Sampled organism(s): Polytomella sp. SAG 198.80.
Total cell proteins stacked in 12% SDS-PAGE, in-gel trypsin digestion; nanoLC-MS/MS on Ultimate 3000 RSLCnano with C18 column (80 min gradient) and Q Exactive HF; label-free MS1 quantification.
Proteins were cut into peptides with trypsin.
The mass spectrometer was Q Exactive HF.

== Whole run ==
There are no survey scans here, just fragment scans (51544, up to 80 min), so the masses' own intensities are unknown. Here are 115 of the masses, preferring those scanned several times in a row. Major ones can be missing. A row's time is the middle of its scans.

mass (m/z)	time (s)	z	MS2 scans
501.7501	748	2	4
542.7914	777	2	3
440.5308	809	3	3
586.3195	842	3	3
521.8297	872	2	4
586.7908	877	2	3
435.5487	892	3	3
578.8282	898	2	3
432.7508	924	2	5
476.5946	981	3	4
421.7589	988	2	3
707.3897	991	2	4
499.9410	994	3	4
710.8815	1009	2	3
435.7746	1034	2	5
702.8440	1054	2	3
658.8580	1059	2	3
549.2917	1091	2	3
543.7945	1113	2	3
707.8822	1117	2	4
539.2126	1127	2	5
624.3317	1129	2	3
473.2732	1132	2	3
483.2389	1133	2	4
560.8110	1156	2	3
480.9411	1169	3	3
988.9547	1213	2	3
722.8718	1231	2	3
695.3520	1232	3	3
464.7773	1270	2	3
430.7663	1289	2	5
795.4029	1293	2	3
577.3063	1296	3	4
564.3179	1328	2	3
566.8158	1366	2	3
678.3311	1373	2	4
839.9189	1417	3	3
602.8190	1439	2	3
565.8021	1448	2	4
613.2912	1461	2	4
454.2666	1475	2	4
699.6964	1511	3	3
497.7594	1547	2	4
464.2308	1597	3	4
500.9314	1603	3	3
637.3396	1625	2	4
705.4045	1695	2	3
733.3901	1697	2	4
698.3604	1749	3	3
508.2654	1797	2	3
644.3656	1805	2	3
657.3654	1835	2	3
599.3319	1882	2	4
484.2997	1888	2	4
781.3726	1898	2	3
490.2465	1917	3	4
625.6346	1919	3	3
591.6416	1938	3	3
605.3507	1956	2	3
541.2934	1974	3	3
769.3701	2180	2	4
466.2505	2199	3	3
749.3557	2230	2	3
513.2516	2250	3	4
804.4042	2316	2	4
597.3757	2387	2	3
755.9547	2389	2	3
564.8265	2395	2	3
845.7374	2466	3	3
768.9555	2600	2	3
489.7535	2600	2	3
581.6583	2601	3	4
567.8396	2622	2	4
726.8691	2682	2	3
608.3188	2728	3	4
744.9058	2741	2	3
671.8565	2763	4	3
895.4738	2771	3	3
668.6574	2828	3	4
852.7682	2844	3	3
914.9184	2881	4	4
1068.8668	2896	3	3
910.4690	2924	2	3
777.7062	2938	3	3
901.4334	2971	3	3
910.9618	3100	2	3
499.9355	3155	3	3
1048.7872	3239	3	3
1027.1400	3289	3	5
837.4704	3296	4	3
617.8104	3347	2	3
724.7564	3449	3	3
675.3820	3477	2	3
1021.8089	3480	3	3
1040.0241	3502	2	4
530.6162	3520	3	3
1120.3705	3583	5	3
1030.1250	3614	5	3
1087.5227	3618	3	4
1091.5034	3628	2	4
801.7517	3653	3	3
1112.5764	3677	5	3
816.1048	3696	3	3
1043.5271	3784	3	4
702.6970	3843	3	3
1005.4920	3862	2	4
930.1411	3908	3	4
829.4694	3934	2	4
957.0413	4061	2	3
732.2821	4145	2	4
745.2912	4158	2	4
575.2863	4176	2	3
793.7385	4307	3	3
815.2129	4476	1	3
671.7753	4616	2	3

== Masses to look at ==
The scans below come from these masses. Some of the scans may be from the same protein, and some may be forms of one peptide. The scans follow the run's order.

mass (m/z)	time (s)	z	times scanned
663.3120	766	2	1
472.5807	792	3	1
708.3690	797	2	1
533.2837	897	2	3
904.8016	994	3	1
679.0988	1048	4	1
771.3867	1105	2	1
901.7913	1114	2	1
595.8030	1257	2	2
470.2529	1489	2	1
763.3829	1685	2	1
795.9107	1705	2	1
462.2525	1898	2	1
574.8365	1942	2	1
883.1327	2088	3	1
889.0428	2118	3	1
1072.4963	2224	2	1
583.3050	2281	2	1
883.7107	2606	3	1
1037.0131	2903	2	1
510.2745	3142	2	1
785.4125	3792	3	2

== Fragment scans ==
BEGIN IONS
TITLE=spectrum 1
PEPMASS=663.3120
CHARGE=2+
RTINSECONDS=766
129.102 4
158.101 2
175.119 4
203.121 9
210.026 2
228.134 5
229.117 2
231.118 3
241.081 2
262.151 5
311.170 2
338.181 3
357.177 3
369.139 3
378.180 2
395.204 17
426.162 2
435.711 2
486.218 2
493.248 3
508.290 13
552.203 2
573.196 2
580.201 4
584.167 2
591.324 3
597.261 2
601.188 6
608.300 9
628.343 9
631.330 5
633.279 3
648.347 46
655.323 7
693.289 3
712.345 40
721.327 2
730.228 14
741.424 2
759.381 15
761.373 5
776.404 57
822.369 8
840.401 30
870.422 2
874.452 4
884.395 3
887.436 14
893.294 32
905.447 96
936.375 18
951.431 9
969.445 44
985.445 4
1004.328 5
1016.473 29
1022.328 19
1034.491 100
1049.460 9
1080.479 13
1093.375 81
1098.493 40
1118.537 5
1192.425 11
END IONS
Possible identities: {"AGVEEQGM[Oxidation]IGYR": "99%"}
Fragment assignments:
175.119	y1
228.134	b3
338.181	y2
357.177	b4
378.180	y3-NH3
395.204	y3
486.218	b5
508.290	y4
591.324	y5-CH4SO
648.347	y6-CH4SO
655.323	y5
712.345	y6
776.404	y7-CH4SO
840.401	y7
905.447	y8-CH4SO
951.431	y8-H2O
969.445	y8
1034.491	y9-CH4SO
1080.479	y9-H2O
1098.493	y9

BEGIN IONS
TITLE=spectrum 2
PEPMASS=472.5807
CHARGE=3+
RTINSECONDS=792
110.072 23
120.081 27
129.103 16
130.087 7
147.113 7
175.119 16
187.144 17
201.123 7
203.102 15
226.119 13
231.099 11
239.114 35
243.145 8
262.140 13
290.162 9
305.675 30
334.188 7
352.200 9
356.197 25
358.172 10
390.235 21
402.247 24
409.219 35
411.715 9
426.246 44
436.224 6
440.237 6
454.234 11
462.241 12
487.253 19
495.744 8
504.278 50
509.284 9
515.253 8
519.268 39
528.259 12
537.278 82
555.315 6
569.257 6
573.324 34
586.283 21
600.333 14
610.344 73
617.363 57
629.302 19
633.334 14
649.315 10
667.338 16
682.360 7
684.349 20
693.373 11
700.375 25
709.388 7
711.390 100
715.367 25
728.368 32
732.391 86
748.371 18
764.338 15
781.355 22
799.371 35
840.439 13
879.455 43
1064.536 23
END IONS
Possible identities: {"HTLGQFDLNKDK": "99%"}
Fragment assignments:
110.072	imm(H)
120.081	imm(F)
129.103	y1-H2O
130.087	y1-NH3
147.113	y1
239.114	b2
243.145	int. NK
262.140	y2
334.188	b3-H2O
352.200	b3
358.172	int. NKD
390.235	y3
409.219	b4
440.237	y7^2
487.253	y4-NH3
495.744	y8-NH3^2
504.278	y4
509.284	a5
519.268	b5-H2O
537.278	b5
600.333	y5-NH3
617.363	y5
684.349	b6
715.367	y6-NH3
732.391	y6
799.371	b7
879.455	y7
1064.536	y9

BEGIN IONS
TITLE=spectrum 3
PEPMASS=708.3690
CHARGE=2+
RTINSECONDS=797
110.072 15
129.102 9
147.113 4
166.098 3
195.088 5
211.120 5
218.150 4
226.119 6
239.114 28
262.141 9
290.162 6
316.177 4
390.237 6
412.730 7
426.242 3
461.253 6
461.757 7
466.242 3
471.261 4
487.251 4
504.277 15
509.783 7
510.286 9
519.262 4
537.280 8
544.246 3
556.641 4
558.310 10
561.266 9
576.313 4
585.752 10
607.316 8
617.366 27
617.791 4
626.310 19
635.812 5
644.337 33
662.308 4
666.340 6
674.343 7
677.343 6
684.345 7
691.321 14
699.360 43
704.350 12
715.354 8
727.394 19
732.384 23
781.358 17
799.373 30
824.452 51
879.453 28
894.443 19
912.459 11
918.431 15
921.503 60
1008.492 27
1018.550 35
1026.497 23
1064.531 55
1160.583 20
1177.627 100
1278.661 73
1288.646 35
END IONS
Same neutral mass as scan 2, in a different charge state and at about the same time. Recurring here: scan 2's y1, y2, y3, y4, y5, y6, y7 and y9.
Possible identities: {"HTLGQFDLNKDK": "99%"}
Fragment assignments:
110.072	imm(H)
129.102	y1-H2O
147.113	y1
211.120	a2
239.114	b2
262.141	y2
390.237	y3
487.251	y4-NH3
504.277	y4
519.262	b5-H2O
537.280	b5
617.366	y5
626.310	b11-H2O^2
666.340	b6-H2O
684.345	b6
699.360	precursor-H2O^2
715.354	y6-NH3
732.384	y6
781.358	b7-H2O
799.373	b7
879.453	y7
894.443	b8-H2O
912.459	b8
1008.492	b9-H2O
1026.497	b9
1064.531	y9
1160.583	y10-NH3
1177.627	y10
1278.661	y11

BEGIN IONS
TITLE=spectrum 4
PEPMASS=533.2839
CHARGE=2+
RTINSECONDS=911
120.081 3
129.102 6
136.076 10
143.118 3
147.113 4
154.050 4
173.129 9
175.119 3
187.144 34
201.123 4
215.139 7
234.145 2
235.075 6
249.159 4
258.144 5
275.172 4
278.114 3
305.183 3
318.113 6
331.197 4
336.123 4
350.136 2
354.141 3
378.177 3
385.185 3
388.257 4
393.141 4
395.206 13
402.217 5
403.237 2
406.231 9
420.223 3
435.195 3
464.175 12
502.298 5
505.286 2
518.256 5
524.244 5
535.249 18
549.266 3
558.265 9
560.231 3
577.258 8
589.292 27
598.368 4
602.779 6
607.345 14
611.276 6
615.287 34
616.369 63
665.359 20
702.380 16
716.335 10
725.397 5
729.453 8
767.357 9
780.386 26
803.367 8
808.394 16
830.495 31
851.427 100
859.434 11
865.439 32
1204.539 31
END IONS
Possible identities: {"SIYLADGGAAK": "90%"}
Fragment assignments:
129.102	y1-H2O
136.076	imm(Y)
147.113	y1
173.129	a2
201.123	b2
403.237	y5
518.256	y6
589.292	y7
702.380	y8
865.439	y9
Probably co-isolated: SM[Oxidation]TLPLTASK (2+, m/z 532.79): y2 234.145, b2 235.075, y3 305.183, b3 336.123, y4 406.231, y6 616.369, y7 729.453, y8 830.495

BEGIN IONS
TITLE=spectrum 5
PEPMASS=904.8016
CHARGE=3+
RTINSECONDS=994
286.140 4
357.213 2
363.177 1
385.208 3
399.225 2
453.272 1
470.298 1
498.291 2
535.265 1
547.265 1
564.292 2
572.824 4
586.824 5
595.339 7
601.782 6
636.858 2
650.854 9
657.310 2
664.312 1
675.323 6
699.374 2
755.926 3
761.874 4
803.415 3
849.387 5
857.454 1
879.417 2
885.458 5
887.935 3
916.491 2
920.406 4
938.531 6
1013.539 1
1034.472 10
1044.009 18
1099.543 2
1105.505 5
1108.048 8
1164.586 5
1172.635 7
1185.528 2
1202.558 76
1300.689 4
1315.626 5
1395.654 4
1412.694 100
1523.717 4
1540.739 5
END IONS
Possible identities: {"VGEVLKPNTPHQPLPANAGQEC[Carbamidomethyl]LSR": "99%"}
Fragment assignments:
286.140	b3
357.213	a4
363.177	int. PHQ
385.208	b4
399.225	int. GEVL
470.298	a5
498.291	b5
535.265	y4
547.265	int. PNTPH
586.824	b11^2
601.782	y11^2
650.854	b12^2
664.312	y5
675.323	int. PNTPHQ
699.374	b13^2
755.926	b14^2
761.874	y14-H2O^2
849.387	y7
879.417	y16-NH3^2
887.935	y16^2
938.531	b9
1034.472	y9
1044.009	y19^2
1099.543	y20-NH3^2
1105.505	y10
1108.048	y20^2
1172.635	b11
1185.528	y11-NH3
1202.558	y11
1300.689	b12
1412.694	y13
1523.717	y14-NH3
1540.739	y14

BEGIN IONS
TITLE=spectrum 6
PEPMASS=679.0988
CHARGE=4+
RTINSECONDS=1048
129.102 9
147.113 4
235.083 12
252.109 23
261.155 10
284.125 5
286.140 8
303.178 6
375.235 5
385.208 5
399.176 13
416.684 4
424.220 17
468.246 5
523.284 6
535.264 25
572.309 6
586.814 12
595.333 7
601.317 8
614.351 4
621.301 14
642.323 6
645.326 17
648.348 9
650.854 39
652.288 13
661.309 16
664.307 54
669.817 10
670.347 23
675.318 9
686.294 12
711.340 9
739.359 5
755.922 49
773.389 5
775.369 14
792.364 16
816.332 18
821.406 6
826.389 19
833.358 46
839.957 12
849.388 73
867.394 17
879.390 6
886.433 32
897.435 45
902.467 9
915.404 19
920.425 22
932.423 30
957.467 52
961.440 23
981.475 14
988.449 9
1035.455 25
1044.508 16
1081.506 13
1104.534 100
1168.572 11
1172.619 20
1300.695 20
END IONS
Compared with scan 5, the neutral mass is about 0.98 Da heavier. The peaks in common include that scan's b3, b4, b12, b12^2, b14^2, y4, y5 and y7. Shifted by that mass, divided by the ion's charge: scan 5's y9 to 1035.455, y19^2 to 1044.508.
Possible identities: {"VGEVLKPNTPHQPLPAN[Deamidated]AGQEC[Carbamidomethyl]LSR": "95%"}
Fragment assignments:
129.102	a2
284.125	int. PAN[Deamidated]
286.140	b3
375.235	y3
385.208	b4
416.684	y7-NH3^2
535.264	y4
650.854	b12^2
664.307	y5
675.318	int. PNTPHQ
739.359	y20^3
755.922	b14^2
792.364	y6
839.957	b16^2
849.388	y7
920.425	y8
1035.455	y9
1044.508	y19^2
1300.695	b12

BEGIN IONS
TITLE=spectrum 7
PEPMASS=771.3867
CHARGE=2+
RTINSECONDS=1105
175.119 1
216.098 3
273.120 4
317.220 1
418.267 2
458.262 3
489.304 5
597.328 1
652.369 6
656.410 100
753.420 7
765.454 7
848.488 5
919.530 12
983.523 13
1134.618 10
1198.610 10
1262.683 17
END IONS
Possible identities: {"SQGASQAM[Oxidation]LYATGLK": "99%"}
Fragment assignments:
216.098	b2
273.120	b3
317.220	y3
418.267	y4
489.304	y5
652.369	y6
765.454	y7
848.488	y8-CH4SO
919.530	y9-CH4SO
983.523	y9
1134.618	y11-CH4SO
1198.610	y11
1262.683	y13-CH4SO

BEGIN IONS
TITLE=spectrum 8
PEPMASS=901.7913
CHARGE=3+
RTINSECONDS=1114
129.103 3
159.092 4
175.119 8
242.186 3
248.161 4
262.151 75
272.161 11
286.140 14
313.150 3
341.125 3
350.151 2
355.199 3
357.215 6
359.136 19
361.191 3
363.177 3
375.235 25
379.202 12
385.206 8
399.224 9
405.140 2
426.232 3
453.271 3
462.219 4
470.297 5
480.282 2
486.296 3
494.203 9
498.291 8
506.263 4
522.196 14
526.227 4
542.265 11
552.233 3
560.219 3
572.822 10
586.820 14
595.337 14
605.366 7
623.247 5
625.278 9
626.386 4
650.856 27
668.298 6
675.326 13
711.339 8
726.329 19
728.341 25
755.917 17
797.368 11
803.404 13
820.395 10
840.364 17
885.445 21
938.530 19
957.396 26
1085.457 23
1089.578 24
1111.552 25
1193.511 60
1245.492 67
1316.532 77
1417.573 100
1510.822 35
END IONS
Compared with scan 5, the neutral mass is about 9.03 Da lighter. Shared peaks include that scan's b3, b4, b5, b9, b11^2, b12^2 and b14^2. Shifted by that mass: that scan's y4 to 526.227, y7 to 840.364, y11 to 1193.511.
Possible identities: {"VGEVLKPNTPHQPLPANAGQEC[Trioxidation]LSR": "90%"}
Fragment assignments:
129.103	a2
175.119	y1
262.151	y2
286.140	b3
313.150	int. PNT
357.215	a4
363.177	int. PHQ
375.235	y3
385.206	b4
399.224	int. GEVL
470.297	a5
480.282	b5-H2O
498.291	b5
526.227	y4
586.820	b11^2
626.386	b6
650.856	b12^2
755.917	b14^2
840.364	y7
938.530	b9
1089.578	b21^2
1193.511	y11
1510.822	b14

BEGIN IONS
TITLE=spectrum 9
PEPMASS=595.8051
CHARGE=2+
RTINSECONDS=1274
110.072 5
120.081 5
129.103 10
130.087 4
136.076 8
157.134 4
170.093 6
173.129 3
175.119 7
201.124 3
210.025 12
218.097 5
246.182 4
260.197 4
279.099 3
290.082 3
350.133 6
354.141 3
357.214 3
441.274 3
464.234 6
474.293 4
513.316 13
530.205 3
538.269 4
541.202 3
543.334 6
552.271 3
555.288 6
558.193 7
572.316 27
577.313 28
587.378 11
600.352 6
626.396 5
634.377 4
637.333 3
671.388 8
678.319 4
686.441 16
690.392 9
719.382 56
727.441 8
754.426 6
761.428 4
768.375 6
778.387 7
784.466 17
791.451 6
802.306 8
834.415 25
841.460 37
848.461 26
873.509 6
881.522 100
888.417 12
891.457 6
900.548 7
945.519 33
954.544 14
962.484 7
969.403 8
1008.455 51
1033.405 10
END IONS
Possible identities: {"NMPGTIIAM[Oxidation]AR": "99%"}
Fragment assignments:
175.119	y1
218.097	a2
464.234	y4
513.316	y5-CH4SO
577.313	y5
626.396	y6-CH4SO
690.392	y6
784.466	y8-CH4SO
791.451	y7
848.461	y8
881.522	y9-CH4SO
945.519	y9

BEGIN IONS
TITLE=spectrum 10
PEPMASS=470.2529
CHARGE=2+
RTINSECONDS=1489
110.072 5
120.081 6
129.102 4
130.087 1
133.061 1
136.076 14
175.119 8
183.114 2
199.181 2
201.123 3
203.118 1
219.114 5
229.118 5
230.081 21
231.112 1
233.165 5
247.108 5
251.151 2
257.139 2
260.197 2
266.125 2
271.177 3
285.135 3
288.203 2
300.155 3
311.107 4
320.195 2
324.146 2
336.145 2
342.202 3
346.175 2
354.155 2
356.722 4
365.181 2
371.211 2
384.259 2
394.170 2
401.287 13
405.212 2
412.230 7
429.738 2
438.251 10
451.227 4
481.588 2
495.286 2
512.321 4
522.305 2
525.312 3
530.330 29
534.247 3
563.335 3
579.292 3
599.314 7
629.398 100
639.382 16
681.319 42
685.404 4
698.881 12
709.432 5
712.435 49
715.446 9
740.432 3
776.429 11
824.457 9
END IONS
Possible identities: {"YM[Oxidation]VELLR": "99%"}
Fragment assignments:
136.076	imm(Y)
175.119	y1
247.108	b2-CH4SO
271.177	y2-NH3
288.203	y2
311.107	b2
342.202	int. VEL
346.175	b3-CH4SO
384.259	y3-NH3
401.287	y3
438.251	precursor-CH4SO^2
512.321	y4-H2O
530.330	y4
629.398	y5
712.435	y6-CH4SO
776.429	y6

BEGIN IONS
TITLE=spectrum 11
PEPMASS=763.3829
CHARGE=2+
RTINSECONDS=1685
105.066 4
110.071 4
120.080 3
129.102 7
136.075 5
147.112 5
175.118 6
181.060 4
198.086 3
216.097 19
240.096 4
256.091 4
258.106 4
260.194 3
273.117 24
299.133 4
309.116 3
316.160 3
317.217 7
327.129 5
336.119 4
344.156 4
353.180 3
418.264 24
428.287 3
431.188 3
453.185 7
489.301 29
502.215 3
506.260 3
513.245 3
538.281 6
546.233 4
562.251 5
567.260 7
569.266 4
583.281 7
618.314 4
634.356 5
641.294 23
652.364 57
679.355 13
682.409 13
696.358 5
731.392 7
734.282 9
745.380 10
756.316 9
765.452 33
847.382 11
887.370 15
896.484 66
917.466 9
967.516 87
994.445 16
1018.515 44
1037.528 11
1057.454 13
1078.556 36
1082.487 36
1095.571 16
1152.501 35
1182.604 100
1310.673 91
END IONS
Against scan 7, the neutral mass is about 16.01 Da lighter. Recurring here: that scan's b2, b3, y3, y4, y5, y6 and y7. Moved by the same mass: that scan's y9 to 967.516, y11 to 1182.604.
Possible identities: {"SQGASQAMLYATGLK": "99%"}
Fragment assignments:
129.102	y1-H2O
136.075	imm(Y)
147.112	y1
198.086	b2-H2O
216.097	b2
256.091	b3-NH3
260.194	y2
273.117	b3
316.160	a4
317.217	y3
327.129	b4-NH3
344.156	b4
418.264	y4
431.188	b5
489.301	y5
618.314	y12-H2O^2
634.356	y6-H2O
652.364	y6
765.452	y7
896.484	y8
967.516	y9
1078.556	y10-NH3
1095.571	y10
1182.604	y11
1310.673	y13

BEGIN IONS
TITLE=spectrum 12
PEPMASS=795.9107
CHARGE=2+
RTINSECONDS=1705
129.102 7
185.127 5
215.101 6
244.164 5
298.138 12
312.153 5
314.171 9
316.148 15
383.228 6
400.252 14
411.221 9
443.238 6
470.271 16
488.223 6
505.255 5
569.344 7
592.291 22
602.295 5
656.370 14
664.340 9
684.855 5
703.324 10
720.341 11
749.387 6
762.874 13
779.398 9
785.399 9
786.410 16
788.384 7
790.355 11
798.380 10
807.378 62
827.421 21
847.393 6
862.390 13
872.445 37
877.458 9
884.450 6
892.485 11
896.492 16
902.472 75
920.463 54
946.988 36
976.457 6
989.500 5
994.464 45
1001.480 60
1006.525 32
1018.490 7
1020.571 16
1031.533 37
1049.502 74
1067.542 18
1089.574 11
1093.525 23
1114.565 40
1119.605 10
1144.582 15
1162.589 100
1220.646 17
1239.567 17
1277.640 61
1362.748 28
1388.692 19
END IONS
Possible identities: {"ALEYLESESVPTPR": "99%"}
Fragment assignments:
185.127	b2
298.138	int. ESV-H2O
314.171	b3
316.148	int. ESV
470.271	y4
569.344	y5
656.370	y6
788.384	b7-H2O
872.445	y8
1001.480	y9
1114.565	y10
1277.640	y11
1388.692	y12-H2O

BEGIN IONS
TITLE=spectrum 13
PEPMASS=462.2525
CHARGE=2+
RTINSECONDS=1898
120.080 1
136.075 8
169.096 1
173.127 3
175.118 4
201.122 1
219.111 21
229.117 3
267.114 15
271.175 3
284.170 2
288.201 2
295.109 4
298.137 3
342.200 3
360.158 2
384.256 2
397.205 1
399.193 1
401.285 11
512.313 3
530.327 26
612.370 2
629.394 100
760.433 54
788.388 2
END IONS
Compared with scan 10, the neutral mass is about 16.00 Da lighter. Recurring here: scan 10's y1, y2, y3, y4 and y5. Moved by the same mass: scan 10's b2 to 295.109, y6 to 760.433.
Possible identities: {"YMVELLR": "99%"}
Fragment assignments:
136.075	imm(Y)
175.118	y1
201.122	int. VE-CO
229.117	int. VE
267.114	a2
271.175	y2-NH3
288.201	y2
295.109	b2
342.200	int. VEL
360.158	int. MVE
384.256	y3-NH3
401.285	y3
512.313	y4-H2O
530.327	y4
612.370	y5-NH3
629.394	y5
760.433	y6

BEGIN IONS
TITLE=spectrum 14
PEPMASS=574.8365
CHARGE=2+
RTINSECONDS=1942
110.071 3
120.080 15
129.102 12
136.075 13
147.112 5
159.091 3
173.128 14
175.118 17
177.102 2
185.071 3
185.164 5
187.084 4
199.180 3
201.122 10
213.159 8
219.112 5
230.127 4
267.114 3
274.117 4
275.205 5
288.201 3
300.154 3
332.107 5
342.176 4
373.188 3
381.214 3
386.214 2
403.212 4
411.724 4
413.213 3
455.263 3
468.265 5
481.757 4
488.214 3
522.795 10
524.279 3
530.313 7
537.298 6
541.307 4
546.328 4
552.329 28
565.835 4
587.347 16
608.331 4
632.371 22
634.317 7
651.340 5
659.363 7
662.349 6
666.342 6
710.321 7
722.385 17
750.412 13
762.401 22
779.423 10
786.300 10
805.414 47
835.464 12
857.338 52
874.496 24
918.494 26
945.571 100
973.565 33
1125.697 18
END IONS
Possible identities: {"SLLLNNIAYK": "90%"}
Fragment assignments:
129.102	y1-H2O
136.075	imm(Y)
147.112	y1
173.128	a2
201.122	b2
381.214	y3
565.835	precursor-H2O^2
608.331	y5
722.385	y6
835.464	y7

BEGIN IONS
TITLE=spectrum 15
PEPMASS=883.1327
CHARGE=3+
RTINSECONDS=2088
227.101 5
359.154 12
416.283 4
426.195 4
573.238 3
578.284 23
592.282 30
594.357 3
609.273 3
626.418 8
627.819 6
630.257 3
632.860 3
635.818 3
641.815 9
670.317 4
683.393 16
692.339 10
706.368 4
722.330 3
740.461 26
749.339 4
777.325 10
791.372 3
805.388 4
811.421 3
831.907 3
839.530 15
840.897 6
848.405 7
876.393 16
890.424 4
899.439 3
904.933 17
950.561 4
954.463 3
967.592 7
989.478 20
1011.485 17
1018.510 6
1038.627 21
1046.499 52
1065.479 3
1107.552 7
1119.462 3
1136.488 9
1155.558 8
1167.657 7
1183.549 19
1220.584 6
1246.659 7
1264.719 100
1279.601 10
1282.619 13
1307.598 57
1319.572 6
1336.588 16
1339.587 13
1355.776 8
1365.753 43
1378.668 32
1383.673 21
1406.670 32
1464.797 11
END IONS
Possible identities: {"FSGGSHGFVIGHVTPEAQVGGPIGLVK": "99%"}
Fragment assignments:
227.101	int. PE
416.283	y4
426.195	int. PEAQ
573.238	b6
592.282	b12^2
626.418	y6
630.257	b7
632.860	y13^2
641.815	b13^2
683.393	y14^2
692.339	b14^2
740.461	y8
777.325	b8
805.388	b16^2
831.907	b17-H2O^2
839.530	y9
840.897	b17^2
876.393	b9
904.933	b18^2
950.561	y10-NH3
954.463	b19^2
967.592	y10
989.478	b10
1011.485	b21^2
1038.627	y11
1046.499	b11
1107.552	b23-H2O^2
1155.558	a12
1167.657	y12
1183.549	b12
1264.719	y13
1282.619	b13
1365.753	y14
1383.673	b14

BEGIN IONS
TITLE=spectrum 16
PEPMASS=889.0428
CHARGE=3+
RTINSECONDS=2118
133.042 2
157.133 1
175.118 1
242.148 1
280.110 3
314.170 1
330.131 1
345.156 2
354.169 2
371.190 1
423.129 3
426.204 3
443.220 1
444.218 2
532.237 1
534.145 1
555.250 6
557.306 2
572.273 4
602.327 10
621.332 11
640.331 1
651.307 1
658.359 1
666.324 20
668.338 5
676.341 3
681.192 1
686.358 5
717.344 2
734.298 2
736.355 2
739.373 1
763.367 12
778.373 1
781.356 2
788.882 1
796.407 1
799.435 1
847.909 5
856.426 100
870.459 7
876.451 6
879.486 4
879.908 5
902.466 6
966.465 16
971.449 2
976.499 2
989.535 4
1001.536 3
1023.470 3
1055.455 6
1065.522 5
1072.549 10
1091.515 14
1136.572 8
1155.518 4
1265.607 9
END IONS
Possible identities: {"ALC[Carbamidomethyl]FDC[Carbamidomethyl]EEDM[Oxidation]IEAVGKDPM[Oxidation]QFK": "90%"}
Fragment assignments:
133.042	imm(C(cam))
157.133	a2
314.170	int. IEA
345.156	b3
423.129	int. C[Carbamidomethyl]FD
534.145	int. DC[Carbamidomethyl]EE
602.327	y5-CH4SO
666.324	y5
763.367	y13^2
781.356	y6
902.466	y8-CH4SO
966.465	y8
1001.536	y9-CH4SO
1065.522	y9
1136.572	y10
1265.607	y11

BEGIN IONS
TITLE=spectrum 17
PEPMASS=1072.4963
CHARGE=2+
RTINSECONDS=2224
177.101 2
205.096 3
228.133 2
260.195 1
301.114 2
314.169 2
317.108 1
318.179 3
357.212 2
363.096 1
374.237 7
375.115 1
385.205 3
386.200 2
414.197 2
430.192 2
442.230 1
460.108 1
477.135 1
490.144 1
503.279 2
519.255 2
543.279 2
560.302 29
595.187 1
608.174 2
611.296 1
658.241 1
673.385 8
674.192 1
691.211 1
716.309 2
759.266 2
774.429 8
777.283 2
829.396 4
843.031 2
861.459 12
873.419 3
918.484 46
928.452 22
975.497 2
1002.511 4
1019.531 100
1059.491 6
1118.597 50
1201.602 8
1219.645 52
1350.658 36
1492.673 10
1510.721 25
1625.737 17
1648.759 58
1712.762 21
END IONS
Possible identities: {"GFINSDC[Carbamidomethyl]MTVTGSTIGENLK": "99%"}
Fragment assignments:
177.101	a2
205.096	b2
228.133	int. IN
260.195	y2
301.114	int. GEN
317.108	int. NSD
318.179	b3
357.212	y3-NH3
363.096	int. SDC[Carbamidomethyl]
374.237	y3
414.197	int. IGEN
430.192	int. INSD
477.135	int. NSDC[Carbamidomethyl]
503.279	y4
519.255	b5
543.279	y5-NH3
560.302	y5
673.385	y6
774.429	y7
777.283	b7-NH3
861.459	y8
918.484	y9
1002.511	y10-NH3
1019.531	y10
1118.597	y11
1219.645	y12
1510.721	y14
1625.737	y15
1712.762	y16

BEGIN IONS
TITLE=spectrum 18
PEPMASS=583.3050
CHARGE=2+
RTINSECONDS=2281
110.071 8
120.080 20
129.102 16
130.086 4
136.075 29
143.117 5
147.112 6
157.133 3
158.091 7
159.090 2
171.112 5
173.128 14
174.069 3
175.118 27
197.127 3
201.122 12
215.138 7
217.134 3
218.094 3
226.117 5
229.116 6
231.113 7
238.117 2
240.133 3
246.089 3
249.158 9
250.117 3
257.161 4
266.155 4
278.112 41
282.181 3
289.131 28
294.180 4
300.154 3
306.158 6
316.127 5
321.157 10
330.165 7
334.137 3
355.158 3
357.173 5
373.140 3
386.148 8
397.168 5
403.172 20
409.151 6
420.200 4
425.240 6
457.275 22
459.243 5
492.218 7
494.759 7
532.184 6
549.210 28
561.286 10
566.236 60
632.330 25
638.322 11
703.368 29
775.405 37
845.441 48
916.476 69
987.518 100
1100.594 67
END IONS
Possible identities: not identified

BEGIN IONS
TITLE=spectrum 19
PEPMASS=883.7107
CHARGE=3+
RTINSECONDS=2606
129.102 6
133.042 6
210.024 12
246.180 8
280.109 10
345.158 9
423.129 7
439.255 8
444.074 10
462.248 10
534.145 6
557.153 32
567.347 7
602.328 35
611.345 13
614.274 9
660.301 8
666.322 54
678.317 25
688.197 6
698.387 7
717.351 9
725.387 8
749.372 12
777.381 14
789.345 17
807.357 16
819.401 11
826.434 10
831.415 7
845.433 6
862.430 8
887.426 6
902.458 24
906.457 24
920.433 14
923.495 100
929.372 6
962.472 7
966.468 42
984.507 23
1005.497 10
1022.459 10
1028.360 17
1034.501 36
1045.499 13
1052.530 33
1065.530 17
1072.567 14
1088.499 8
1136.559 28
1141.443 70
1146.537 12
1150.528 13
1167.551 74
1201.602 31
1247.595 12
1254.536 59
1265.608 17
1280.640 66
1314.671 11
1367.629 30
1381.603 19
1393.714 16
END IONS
Relative to scan 16, the neutral mass is about 16.00 Da lighter. Shared peaks include that scan's b3, y5, y8, y9, y10 and y11.
Possible identities: {"ALC[Carbamidomethyl]FDC[Carbamidomethyl]EEDMIEAVGKDPM[Oxidation]QFK": "90%"}
Fragment assignments:
129.102	y1-H2O
133.042	imm(C(cam))
345.158	b3
602.328	y5-CH4SO
666.322	y5
717.351	y6-CH4SO
966.468	y8
1065.530	y9
1072.567	y10-CH4SO
1136.559	y10
1247.595	y11-H2O
1265.608	y11

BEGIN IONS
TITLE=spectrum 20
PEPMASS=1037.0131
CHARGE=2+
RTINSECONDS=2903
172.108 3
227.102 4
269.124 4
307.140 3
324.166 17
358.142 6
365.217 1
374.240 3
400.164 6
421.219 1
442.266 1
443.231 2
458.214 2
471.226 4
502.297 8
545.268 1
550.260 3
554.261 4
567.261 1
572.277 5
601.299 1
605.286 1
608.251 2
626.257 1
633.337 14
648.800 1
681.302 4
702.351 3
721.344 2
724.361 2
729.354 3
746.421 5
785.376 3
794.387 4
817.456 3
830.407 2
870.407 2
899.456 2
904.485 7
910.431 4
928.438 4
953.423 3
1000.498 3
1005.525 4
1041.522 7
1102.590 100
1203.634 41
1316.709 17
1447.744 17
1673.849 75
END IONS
Possible identities: {"GGPGMPEMLTPTSAIMGAGLGK": "99%"}
Fragment assignments:
227.102	int. PE
269.124	b4
358.142	int. MPE
374.240	y4
400.164	b5
443.231	int. MLTP
471.226	int. PEML
502.297	y6
601.299	int. PTSAIM
608.251	b7-H2O
626.257	b7
633.337	y7
746.421	y8
817.456	y9
904.485	y10
953.423	b10-H2O
1005.525	y11
1102.590	y12
1203.634	y13
1316.709	y14
1447.744	y15
1673.849	y17

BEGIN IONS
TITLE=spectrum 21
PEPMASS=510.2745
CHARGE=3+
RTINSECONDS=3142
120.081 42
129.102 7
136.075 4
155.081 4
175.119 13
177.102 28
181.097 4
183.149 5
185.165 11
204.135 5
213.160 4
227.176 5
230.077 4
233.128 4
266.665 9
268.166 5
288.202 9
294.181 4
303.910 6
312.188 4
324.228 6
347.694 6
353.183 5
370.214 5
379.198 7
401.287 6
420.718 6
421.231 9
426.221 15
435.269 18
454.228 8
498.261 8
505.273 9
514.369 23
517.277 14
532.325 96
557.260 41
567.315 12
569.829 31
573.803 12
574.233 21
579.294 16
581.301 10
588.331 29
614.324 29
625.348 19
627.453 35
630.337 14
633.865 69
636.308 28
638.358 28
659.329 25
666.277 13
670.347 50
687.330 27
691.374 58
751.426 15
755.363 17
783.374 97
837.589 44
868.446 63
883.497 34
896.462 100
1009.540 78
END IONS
Possible identities: no confident match

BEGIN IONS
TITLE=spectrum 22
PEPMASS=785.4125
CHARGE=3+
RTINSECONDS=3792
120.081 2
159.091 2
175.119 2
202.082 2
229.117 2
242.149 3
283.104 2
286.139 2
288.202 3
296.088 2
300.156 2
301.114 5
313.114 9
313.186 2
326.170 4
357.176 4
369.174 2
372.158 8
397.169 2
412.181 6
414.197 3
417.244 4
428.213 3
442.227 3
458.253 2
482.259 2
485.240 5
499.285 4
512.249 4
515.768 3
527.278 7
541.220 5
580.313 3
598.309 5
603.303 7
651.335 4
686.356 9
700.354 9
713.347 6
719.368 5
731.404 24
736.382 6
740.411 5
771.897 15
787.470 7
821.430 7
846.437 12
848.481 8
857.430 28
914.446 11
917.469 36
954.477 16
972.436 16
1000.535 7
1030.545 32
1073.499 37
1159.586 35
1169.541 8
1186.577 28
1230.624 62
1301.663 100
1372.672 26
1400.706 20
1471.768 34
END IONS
Possible identities: {"LN[Deamidated]GQLADVAAVAAELADKADELR": "98%"}
Fragment assignments:
175.119	y1
229.117	b2
242.149	int. QL
286.139	b3
288.202	y2
300.156	int. LAD
301.114	int. N[Deamidated]GQ
313.186	int. QLA
357.176	int. ADVA
397.169	b4-NH3
414.197	b4
417.244	y3
428.213	int. QLAD
499.285	a5
515.768	y9^2
527.278	b5
580.313	y10^2
598.309	b6
603.303	y5
651.335	y12^2
713.347	b7
731.404	y6
736.382	y14^2
771.897	y15^2
821.430	y16^2
846.437	y7
917.469	y8
954.477	b10
1030.545	y9
1159.586	y10
1230.624	y11
1301.663	y12
1400.706	y13
1471.768	y14

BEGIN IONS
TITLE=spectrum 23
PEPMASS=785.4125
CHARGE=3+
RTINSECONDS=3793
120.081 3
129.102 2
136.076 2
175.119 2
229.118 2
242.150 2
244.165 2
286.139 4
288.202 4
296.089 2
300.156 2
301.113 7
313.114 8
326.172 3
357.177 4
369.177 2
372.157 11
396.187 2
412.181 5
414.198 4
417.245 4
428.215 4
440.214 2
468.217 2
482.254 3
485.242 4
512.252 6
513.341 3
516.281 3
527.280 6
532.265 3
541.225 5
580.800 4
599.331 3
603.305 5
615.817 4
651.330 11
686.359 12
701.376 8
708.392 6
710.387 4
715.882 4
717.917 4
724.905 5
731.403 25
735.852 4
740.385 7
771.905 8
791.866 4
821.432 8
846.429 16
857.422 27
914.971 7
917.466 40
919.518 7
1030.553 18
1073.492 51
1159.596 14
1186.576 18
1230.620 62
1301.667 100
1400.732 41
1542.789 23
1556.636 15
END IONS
The same precursor as scan 22 and at about the same time. Recurring here: that scan's y9, y10, y11, y12, y12^2, y13, y15^2 and y16^2.
Possible identities: {"LN[Deamidated]GQLADVAAVAAELADKADELR": "98%"}
Fragment assignments:
175.119	y1
229.118	b2
242.150	int. QL
286.139	b3
288.202	y2
300.156	int. LAD
301.113	int. N[Deamidated]GQ
357.177	int. ADVA
396.187	b4-H2O
414.198	b4
417.245	y3
428.215	int. QLAD
527.280	b5
532.265	y4
603.305	y5
615.817	y11^2
651.330	y12^2
731.403	y6
771.905	y15^2
821.432	y16^2
846.429	y7
917.466	y8
1030.553	y9
1159.596	y10
1230.620	y11
1301.667	y12
1400.732	y13
1542.789	y15

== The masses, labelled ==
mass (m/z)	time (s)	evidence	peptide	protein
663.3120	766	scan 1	AGVEEQGM[Oxidation]IGYR	dihydroxy-acid dehydratase (A0A7S0YG48)
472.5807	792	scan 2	HTLGQFDLNKDK	Succinate dehydrogenase [ubiquinone] flavoprotein subunit, mitochondrial (A0A7S0UQ10)
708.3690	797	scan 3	HTLGQFDLNKDK	Succinate dehydrogenase [ubiquinone] flavoprotein subunit, mitochondrial (A0A7S0UQ10)
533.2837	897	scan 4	SIYLADGGAAK	Tetratricopeptide SHNi-TPR domain-containing protein (A0A7S0Y9U9)
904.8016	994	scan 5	VGEVLKPNTPHQPLPANAGQEC[Carbamidomethyl]LSR	Succinate dehydrogenase [ubiquinone] flavoprotein subunit, mitochondrial (A0A7S0UQ10)
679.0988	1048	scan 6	VGEVLKPNTPHQPLPAN[Deamidated]AGQEC[Carbamidomethyl]LSR	Succinate dehydrogenase [ubiquinone] flavoprotein subunit, mitochondrial (A0A7S0UQ10)
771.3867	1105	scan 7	SQGASQAM[Oxidation]LYATGLK	dihydroxy-acid dehydratase (A0A7S0YG48)
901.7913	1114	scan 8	VGEVLKPNTPHQPLPANAGQEC[Trioxidation]LSR	Succinate dehydrogenase [ubiquinone] flavoprotein subunit, mitochondrial (A0A7S0UQ10)
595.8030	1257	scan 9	NMPGTIIAM[Oxidation]AR	dihydroxy-acid dehydratase (A0A7S0YG48)
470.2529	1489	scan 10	YM[Oxidation]VELLR	dihydroxy-acid dehydratase (A0A7S0YG48)
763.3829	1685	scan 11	SQGASQAMLYATGLK	dihydroxy-acid dehydratase (A0A7S0YG48)
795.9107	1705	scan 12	ALEYLESESVPTPR	Tetratricopeptide SHNi-TPR domain-containing protein (A0A7S0Y9U9)
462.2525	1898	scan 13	YMVELLR	dihydroxy-acid dehydratase (A0A7S0YG48)
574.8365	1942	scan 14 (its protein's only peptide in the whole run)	SLLLNNIAYK	U1-type domain-containing protein (A0A7S0VD37) (rests on one peptide)
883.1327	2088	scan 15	FSGGSHGFVIGHVTPEAQVGGPIGLVK	dihydroxy-acid dehydratase (A0A7S0YG48)
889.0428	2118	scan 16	ALC[Carbamidomethyl]FDC[Carbamidomethyl]EEDM[Oxidation]IEAVGKDPM[Oxidation]QFK	dihydroxy-acid dehydratase (A0A7S0YG48)
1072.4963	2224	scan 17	GFINSDC[Carbamidomethyl]MTVTGSTIGENLK	dihydroxy-acid dehydratase (A0A7S0YG48)
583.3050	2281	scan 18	not assigned	-
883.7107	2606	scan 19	ALC[Carbamidomethyl]FDC[Carbamidomethyl]EEDMIEAVGKDPM[Oxidation]QFK	dihydroxy-acid dehydratase (A0A7S0YG48)
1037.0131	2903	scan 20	GGPGMPEMLTPTSAIMGAGLGK	dihydroxy-acid dehydratase (A0A7S0YG48)
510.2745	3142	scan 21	not assigned	-
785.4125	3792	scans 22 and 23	LN[Deamidated]GQLADVAAVAAELADKADELR	Tetratricopeptide SHNi-TPR domain-containing protein (A0A7S0Y9U9)

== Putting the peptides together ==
- Scans 1, 7, 9, 10, 11, 13, 15, 16, 17, 19 and 20: 8 peptides of dihydroxy-acid dehydratase (PPAR00522_LOCUS10829, A0A7S0YG48, Polytomella parva). These scans cover residues 56-70, 104-115, 167-177, 281-287, 378-397, 450-471, 484-505 and 515-541 of its 601 residues.
- Scans 2, 3, 5, 6 and 8: 2 peptides of Succinate dehydrogenase [ubiquinone] flavoprotein subunit, mitochondrial (PPAR00522_LOCUS1263, A0A7S0UQ10, Polytomella parva). These scans cover residues 447-471 and 584-595 of its 623 residues.
- Scans 4, 12, 22 and 23: 3 peptides of Tetratricopeptide SHNi-TPR domain-containing protein (PPAR00522_LOCUS1157, A0A7S0Y9U9, Polytomella parva). These scans cover residues 29-39, 71-84 and 144-166 of its 254 residues.